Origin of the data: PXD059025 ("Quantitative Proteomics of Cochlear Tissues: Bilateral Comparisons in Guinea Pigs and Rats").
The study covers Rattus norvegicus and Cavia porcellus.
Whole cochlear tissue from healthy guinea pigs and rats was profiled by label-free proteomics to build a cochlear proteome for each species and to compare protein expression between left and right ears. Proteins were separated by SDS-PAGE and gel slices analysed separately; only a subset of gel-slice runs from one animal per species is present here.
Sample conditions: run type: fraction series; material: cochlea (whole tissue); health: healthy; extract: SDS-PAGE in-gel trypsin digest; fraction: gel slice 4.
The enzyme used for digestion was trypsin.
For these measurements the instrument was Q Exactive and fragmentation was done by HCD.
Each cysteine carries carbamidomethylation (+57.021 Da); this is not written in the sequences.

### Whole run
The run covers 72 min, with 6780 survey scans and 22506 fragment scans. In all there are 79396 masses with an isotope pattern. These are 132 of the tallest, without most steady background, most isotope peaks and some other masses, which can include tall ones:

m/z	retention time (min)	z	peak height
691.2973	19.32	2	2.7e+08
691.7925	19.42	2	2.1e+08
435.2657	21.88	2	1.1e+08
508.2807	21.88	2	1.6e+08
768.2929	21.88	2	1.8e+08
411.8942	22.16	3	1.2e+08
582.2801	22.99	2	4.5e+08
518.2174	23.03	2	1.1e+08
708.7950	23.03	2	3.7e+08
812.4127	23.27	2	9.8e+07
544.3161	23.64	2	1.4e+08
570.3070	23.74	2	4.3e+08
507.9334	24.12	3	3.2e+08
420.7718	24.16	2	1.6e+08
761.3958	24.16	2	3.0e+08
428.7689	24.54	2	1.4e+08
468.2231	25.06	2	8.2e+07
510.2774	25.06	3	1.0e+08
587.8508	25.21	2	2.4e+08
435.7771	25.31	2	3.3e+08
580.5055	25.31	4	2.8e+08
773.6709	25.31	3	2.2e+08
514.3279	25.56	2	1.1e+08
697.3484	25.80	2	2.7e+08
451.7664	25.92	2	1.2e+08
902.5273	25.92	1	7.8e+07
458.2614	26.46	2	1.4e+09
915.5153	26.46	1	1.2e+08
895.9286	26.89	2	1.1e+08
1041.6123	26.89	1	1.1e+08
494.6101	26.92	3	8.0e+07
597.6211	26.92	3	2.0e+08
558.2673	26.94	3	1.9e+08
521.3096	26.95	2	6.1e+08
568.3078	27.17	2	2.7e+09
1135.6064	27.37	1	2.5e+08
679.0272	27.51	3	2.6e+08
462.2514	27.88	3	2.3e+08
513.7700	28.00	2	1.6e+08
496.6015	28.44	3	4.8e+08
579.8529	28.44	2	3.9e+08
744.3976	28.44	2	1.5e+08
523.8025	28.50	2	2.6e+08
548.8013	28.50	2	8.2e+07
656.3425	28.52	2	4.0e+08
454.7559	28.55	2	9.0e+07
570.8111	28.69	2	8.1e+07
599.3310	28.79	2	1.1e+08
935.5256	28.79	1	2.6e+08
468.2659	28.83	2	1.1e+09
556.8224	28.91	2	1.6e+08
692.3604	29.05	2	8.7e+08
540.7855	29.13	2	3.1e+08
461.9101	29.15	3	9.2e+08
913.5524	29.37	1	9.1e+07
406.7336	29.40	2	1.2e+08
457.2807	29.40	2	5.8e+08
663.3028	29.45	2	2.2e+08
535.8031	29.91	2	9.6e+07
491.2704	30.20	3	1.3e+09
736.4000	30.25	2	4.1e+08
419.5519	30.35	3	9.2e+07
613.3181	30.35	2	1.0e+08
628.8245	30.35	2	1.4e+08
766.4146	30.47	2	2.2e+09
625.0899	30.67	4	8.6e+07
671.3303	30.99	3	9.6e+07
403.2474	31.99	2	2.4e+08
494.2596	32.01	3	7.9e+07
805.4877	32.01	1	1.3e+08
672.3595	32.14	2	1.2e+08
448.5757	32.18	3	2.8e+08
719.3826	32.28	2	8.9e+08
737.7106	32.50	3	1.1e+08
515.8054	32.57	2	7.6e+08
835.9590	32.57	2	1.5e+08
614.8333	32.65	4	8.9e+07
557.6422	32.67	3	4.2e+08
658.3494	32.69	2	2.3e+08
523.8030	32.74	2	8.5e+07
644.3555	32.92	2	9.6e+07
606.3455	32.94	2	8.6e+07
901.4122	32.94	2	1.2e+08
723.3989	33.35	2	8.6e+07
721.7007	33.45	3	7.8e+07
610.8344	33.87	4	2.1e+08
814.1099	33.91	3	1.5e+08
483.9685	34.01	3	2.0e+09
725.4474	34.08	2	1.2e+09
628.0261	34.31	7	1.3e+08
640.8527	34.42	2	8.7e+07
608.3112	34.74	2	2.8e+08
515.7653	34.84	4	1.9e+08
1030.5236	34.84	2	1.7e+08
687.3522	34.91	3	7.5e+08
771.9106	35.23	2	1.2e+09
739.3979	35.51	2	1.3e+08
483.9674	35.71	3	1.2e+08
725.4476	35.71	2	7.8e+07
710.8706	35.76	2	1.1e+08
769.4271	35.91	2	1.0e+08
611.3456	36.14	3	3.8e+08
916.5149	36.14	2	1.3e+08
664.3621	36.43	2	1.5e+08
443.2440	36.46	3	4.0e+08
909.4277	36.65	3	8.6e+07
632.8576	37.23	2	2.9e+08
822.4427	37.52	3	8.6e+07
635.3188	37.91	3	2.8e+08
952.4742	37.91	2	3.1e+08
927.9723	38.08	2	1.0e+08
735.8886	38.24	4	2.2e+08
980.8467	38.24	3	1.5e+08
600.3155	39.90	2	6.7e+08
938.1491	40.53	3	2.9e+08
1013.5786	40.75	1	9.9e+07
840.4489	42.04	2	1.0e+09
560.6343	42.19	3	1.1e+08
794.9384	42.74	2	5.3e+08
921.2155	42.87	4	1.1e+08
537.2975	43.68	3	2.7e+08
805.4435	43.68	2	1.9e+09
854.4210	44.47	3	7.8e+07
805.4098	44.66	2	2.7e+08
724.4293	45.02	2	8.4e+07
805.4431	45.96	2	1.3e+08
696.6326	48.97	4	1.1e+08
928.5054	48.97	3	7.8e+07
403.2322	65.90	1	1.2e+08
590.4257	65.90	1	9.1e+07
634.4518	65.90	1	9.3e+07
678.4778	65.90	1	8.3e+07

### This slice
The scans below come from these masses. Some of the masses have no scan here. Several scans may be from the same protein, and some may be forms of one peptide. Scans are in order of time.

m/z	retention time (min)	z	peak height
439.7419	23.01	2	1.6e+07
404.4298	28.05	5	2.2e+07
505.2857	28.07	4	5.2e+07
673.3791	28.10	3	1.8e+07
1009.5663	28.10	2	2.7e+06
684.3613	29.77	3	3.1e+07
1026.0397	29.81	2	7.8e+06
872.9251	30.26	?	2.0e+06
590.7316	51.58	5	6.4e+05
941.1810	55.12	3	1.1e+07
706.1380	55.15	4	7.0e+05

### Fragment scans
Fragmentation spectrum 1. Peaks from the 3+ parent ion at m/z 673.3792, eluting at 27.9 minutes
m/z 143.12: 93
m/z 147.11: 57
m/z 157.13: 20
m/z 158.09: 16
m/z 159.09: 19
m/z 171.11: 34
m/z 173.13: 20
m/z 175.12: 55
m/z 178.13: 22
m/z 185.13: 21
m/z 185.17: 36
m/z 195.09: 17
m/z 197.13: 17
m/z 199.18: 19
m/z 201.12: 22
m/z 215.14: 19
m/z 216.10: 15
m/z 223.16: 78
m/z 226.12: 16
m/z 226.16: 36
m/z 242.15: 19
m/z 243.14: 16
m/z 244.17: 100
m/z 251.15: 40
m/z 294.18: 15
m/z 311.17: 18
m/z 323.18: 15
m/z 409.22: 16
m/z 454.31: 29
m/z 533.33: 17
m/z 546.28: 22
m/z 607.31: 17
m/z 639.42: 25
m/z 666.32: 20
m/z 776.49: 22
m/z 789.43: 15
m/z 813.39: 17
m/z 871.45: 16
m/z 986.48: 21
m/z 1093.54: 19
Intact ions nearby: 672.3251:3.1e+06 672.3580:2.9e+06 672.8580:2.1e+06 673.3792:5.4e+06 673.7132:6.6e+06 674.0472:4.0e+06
Rank 1: GITGIEDKELWHGKPLPK
Probability correct: 0.90
Peak assignments:
143.12: a2
147.11: y1
159.09: imm(W)
171.11: b2
226.16: y2-18
244.17: y2
311.17: b4-18
323.18: internal HGK
454.31: y4
639.42: y6
776.49: y7

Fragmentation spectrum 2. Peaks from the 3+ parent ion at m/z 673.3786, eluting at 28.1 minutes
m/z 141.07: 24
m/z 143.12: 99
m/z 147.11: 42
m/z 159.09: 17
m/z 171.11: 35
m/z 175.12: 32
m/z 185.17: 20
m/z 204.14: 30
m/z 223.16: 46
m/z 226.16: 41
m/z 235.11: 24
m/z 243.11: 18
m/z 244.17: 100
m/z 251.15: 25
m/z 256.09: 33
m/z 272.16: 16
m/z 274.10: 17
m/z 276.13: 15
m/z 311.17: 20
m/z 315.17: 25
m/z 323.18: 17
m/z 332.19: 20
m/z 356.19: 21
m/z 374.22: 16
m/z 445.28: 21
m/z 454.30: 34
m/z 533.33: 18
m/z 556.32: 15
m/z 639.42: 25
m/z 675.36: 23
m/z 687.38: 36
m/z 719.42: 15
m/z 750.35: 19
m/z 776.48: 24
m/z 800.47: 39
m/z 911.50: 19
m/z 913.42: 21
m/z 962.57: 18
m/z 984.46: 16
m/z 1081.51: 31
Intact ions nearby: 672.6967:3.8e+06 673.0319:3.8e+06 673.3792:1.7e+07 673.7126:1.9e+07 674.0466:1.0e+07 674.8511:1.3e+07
Same precursor as scan 1 and at about the same time. The peaks in common include that scan's b2, y1, y2, y4, y6 and y7.
Rank 1: GITGIEDKELWHGKPLPK
Probability correct: 0.90
Peak assignments:
143.12: a2
147.11: y1
159.09: imm(W)
171.11: b2
226.16: y2-18
244.17: y2
272.16: b3
311.17: b4-18
323.18: internal HGK
454.30: y4
639.42: y6
776.48: y7
962.57: y8

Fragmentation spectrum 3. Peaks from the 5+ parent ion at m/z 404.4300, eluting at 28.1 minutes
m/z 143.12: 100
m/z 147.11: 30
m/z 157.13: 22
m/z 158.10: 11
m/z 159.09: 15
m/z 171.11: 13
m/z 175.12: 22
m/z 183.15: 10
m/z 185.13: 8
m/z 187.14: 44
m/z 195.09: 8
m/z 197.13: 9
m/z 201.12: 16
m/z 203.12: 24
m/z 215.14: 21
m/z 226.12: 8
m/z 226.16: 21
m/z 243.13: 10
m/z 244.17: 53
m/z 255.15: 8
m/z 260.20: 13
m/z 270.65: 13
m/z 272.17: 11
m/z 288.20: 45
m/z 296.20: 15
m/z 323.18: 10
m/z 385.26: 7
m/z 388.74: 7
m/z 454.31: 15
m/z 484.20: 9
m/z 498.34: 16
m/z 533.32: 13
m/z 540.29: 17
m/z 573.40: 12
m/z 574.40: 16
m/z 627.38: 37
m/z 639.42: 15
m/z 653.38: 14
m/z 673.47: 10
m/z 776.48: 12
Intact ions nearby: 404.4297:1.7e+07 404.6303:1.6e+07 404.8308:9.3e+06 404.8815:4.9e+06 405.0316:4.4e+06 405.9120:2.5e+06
The same neutral mass as scan 2, in a different charge state and at about the same time. The peaks in common include that scan's b2, y1, y2, y4, y6 and y7.
Rank 1: GITGIEDKELWHGKPLPK
Probability correct: 0.90
Peak assignments:
143.12: a2
147.11: y1
159.09: imm(W)
171.11: b2
226.16: y2-18
244.17: y2
323.18: internal HGK
388.74: y7(2+)
454.31: y4
639.42: y6
776.48: y7

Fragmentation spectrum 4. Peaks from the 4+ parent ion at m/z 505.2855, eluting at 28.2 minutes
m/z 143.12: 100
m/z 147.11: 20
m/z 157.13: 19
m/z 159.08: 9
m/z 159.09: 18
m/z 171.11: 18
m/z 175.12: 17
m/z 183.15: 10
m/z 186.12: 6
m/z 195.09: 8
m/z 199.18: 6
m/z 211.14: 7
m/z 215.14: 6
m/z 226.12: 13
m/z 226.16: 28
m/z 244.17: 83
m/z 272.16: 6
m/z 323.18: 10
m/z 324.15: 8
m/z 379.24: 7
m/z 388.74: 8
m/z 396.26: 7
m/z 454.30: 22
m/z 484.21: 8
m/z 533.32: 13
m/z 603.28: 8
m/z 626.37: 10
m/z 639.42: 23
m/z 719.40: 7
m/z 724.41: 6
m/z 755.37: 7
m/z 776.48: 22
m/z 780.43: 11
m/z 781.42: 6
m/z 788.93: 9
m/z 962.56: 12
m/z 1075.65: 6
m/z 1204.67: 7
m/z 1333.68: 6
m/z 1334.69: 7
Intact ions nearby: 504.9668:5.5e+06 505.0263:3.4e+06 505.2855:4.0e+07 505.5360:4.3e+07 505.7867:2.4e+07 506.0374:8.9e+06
The same neutral mass as scan 3, at another charge and at about the same time. The peaks in common include scan 3's b2, y1, y2, y4, y6, y7 and y7(2+).
Rank 1: GITGIEDKELWHGKPLPK
Probability correct: 0.99
Peak assignments:
143.12: a2
147.11: y1
159.08: internal TG
159.09: imm(W)
171.11: b2
183.15: internal PL-28
186.12: internal GK
195.09: internal HG
211.14: internal PL
215.14: internal IT
226.16: y2-18
244.17: y2
272.16: b3
323.18: internal HGK
324.15: internal WH
388.74: y7(2+)
396.26: internal GKPL
454.30: y4
639.42: y6
724.41: y12(2+)
776.48: y7
788.93: y13(2+)
962.56: y8
1075.65: y9

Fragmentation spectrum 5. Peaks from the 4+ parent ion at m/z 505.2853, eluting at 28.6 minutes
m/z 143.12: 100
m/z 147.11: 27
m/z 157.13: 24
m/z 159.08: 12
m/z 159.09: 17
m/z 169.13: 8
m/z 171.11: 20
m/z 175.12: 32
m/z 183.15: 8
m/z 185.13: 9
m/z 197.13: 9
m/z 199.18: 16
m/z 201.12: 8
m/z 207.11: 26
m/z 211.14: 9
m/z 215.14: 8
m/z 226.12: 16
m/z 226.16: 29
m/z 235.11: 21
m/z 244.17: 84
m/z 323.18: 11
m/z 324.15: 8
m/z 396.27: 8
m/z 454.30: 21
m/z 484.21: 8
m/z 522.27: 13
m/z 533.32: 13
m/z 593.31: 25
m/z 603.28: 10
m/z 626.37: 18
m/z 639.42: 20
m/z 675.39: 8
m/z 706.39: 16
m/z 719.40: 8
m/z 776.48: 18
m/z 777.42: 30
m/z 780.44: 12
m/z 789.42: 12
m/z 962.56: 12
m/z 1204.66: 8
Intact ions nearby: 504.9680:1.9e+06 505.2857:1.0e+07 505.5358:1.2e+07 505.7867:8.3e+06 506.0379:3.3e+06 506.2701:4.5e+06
Same precursor as scan 4 and at about the same time. The peaks in common include scan 4's b2, y1, y2, y4, y6, y7 and y8.
Rank 1: GITGIEDKELWHGKPLPK
Probability correct: 0.90
Peak assignments:
143.12: a2
147.11: y1
159.08: internal TG
159.09: imm(W)
171.11: b2
183.15: internal PL-28
197.13: internal IT-18
211.14: internal PL
215.14: internal IT
226.16: y2-18
244.17: y2
323.18: internal HGK
324.15: internal WH
454.30: y4
639.42: y6
776.48: y7
962.56: y8

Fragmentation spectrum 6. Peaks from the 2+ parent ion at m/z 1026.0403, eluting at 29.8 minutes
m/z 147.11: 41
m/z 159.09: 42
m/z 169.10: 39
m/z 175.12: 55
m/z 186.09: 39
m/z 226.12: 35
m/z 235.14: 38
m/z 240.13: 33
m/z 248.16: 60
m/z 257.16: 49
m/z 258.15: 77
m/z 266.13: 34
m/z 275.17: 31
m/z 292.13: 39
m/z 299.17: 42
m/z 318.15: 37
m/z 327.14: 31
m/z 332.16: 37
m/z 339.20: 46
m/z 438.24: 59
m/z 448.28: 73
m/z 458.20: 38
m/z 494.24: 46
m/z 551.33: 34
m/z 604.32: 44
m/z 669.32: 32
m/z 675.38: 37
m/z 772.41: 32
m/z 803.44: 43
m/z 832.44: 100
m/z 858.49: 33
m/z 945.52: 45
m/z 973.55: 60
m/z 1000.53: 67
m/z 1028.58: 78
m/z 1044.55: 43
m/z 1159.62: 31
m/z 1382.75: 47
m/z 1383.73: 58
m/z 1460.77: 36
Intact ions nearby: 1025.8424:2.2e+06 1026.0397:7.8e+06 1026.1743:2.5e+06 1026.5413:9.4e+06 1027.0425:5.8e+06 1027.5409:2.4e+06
Rank 1: LGQSDPAPLQHQLDIYQK
Probability correct: 0.90
Peak assignments:
147.11: y1
257.16: y2-18
258.15: y2-17
275.17: y2
299.17: b3
339.20: internal PLQ
438.24: y3
494.24: internal HQLD
551.33: y4
604.32: internal PLQHQ
669.32: b7
1044.55: y8
1382.75: y11

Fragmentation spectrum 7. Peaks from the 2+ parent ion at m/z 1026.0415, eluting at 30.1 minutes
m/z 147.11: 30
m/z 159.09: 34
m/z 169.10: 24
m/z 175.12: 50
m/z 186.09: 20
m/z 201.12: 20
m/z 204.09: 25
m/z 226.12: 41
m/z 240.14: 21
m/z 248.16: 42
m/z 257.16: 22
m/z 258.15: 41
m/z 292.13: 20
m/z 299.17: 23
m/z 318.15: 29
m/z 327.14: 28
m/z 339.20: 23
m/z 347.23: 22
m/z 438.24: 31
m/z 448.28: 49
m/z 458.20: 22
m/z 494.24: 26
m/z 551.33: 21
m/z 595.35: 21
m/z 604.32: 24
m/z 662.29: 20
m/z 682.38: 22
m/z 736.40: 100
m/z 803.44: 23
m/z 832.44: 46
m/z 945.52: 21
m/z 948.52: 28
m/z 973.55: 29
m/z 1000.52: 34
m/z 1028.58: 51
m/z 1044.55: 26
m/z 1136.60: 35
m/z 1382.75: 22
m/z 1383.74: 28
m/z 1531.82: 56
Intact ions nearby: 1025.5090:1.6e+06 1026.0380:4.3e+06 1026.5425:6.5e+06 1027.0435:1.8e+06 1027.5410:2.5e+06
The same precursor as scan 6 and at about the same time. Shared peaks include that scan's b3, y1, y3, y4, y8 and y11.
Rank 1: LGQSDPAPLQHQLDIYQK
Probability correct: 0.90
Peak assignments:
147.11: y1
257.16: y2-18
258.15: y2-17
299.17: b3
438.24: y3
551.33: y4
1044.55: y8
1382.75: y11

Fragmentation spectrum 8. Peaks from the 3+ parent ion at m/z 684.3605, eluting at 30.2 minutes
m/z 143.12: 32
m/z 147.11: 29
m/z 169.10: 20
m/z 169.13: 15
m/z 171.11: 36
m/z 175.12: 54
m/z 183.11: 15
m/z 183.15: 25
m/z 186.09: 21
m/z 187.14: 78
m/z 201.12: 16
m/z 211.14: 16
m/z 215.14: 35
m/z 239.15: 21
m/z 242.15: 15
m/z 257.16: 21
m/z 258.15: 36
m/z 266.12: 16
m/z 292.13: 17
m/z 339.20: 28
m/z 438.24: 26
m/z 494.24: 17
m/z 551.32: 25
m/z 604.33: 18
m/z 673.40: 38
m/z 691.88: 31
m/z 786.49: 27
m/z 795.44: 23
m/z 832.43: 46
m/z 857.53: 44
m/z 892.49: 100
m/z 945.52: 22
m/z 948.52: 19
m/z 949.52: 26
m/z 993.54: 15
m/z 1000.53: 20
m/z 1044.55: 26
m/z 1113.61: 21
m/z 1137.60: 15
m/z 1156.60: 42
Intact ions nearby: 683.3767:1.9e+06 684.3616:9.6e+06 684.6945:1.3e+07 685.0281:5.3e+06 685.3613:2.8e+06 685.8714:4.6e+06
Same neutral mass as scan 6, in a different charge state and at about the same time. The peaks in common include that scan's y1, y3, y4 and y8.
Rank 1: LGQSDPAPLQHQLDIYQK
Probability correct: 0.90
Peak assignments:
143.12: a2
147.11: y1
171.11: b2
257.16: y2-18
258.15: y2-17
339.20: internal PLQ
438.24: y3
494.24: internal HQLD
551.32: y4
604.33: internal PLQHQ
691.88: y11(2+)
1044.55: y8

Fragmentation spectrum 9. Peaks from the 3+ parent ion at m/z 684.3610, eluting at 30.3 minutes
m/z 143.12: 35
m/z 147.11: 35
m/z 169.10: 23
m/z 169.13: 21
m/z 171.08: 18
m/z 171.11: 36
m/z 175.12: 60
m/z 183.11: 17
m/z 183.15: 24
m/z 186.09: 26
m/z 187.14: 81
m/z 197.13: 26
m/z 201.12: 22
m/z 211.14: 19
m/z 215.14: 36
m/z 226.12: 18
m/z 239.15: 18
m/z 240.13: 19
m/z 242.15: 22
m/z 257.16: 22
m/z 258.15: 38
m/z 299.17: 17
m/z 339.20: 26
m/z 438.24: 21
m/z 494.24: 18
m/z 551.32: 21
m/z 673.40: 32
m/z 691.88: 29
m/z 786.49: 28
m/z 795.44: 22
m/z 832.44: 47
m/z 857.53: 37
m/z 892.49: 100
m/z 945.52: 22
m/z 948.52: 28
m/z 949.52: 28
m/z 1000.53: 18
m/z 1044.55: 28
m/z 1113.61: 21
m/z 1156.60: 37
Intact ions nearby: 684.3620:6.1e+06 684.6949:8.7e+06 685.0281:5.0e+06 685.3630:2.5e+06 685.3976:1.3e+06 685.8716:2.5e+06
The same precursor as scan 8 and at about the same time. Recurring here: scan 8's b2, y1, y3, y4, y8 and y11(2+).
Rank 1: LGQSDPAPLQHQLDIYQK
Probability correct: 0.90
Peak assignments:
143.12: a2
147.11: y1
171.11: b2
257.16: y2-18
258.15: y2-17
299.17: b3
339.20: internal PLQ
438.24: y3
494.24: internal HQLD
551.32: y4
691.88: y11(2+)
1044.55: y8

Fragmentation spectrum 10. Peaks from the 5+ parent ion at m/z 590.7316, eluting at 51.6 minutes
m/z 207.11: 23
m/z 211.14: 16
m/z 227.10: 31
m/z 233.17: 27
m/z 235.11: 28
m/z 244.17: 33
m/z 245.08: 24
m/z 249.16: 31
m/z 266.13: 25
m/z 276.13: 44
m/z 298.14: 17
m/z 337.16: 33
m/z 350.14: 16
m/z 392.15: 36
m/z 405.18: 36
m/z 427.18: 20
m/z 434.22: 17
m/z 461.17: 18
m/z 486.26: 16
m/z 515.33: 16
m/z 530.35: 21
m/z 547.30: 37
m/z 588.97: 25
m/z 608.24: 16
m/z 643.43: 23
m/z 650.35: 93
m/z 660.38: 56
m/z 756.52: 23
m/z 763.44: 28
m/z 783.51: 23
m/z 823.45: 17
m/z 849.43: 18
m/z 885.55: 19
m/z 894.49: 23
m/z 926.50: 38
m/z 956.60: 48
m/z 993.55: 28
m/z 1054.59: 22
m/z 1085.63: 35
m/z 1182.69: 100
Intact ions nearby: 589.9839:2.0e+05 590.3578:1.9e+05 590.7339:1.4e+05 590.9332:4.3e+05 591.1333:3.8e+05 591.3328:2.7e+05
Rank 1: GHAAPILYAVWAEAGFLPEAELLNLRK
Probability correct: 0.99
Peak assignments:
207.11: internal YA-28
211.14: internal PI
227.10: internal PE
235.11: internal YA
266.13: b3
276.13: internal AGF
298.14: internal PEA
337.16: b4
405.18: internal EAGF
427.18: internal PEAE
434.22: b5
530.35: y4
547.30: b6
643.43: y5
660.38: b7
756.52: y6
823.45: b8
885.55: y7
894.49: b9
956.60: y8
993.55: b10
1085.63: y9
1182.69: y10

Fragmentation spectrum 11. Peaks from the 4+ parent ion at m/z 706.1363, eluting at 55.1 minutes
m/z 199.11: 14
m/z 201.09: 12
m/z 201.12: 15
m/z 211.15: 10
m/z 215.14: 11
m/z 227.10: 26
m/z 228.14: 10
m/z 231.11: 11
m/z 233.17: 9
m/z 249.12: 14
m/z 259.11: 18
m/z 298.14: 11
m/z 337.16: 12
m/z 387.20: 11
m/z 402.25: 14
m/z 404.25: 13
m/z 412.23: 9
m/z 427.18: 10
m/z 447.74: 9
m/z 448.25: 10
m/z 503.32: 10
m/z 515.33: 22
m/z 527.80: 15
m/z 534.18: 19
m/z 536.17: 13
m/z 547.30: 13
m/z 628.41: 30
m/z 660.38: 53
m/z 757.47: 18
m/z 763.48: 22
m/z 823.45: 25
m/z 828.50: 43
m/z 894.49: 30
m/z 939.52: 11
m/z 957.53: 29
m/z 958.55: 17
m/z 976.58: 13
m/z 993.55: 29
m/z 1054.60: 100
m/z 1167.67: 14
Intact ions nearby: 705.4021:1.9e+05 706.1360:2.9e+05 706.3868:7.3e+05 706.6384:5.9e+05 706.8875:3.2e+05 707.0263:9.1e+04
Against scan 10, this peptide measures about 128.11 Da lighter. Shared peaks include scan 10's b4, b6, b7, b8, b9 and b10. Moved by the same mass: that scan's y4 to 402.25 (y3 here), y5 to 515.33 (y4 here), y6 to 628.41 (y5 here), y8 to 828.50 (y7 here), y9 to 957.53 (y8 here).
Rank 1: GHAAPILYAVWAEAGFLPEAELLNLR
Probability correct: 0.99
Peak assignments:
199.11: internal PE-28
201.09: internal AE
211.15: internal PI
227.10: internal PE
228.14: internal LN
298.14: internal PEA
337.16: b4
402.25: y3
412.23: b8(2+)
427.18: internal PEAE
447.74: b9(2+)
448.25: b9(2+)+i
515.33: y4
527.80: y9(2+)
547.30: b6
628.41: y5
660.38: b7
757.47: y6
823.45: b8
828.50: y7
894.49: b9
939.52: y8-18
957.53: y8
993.55: b10
1054.60: y9
1167.67: y10

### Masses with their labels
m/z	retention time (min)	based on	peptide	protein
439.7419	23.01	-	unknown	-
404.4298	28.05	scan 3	GITGIEDKELWHGKPLPK	TKT
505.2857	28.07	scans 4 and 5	GITGIEDKELWHGKPLPK	TKT
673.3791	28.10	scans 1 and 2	GITGIEDKELWHGKPLPK	TKT
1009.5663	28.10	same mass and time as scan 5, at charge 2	GITGIEDKELWHGKPLPK	TKT
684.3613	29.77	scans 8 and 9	LGQSDPAPLQHQLDIYQK	TKT
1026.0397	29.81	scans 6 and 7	LGQSDPAPLQHQLDIYQK	TKT
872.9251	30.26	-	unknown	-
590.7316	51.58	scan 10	GHAAPILYAVWAEAGFLPEAELLNLRK	TKT
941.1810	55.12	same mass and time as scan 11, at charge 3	GHAAPILYAVWAEAGFLPEAELLNLR	TKT
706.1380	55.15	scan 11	GHAAPILYAVWAEAGFLPEAELLNLR	TKT

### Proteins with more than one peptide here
- Scans 1, 2, 3, 4, 5, 6, 7, 8, 9, 10 and 11: 4 peptides of transketolase (TKT, H0UT42). These scans cover residues 45-71, 156-173 and 216-233 of its 592 residues.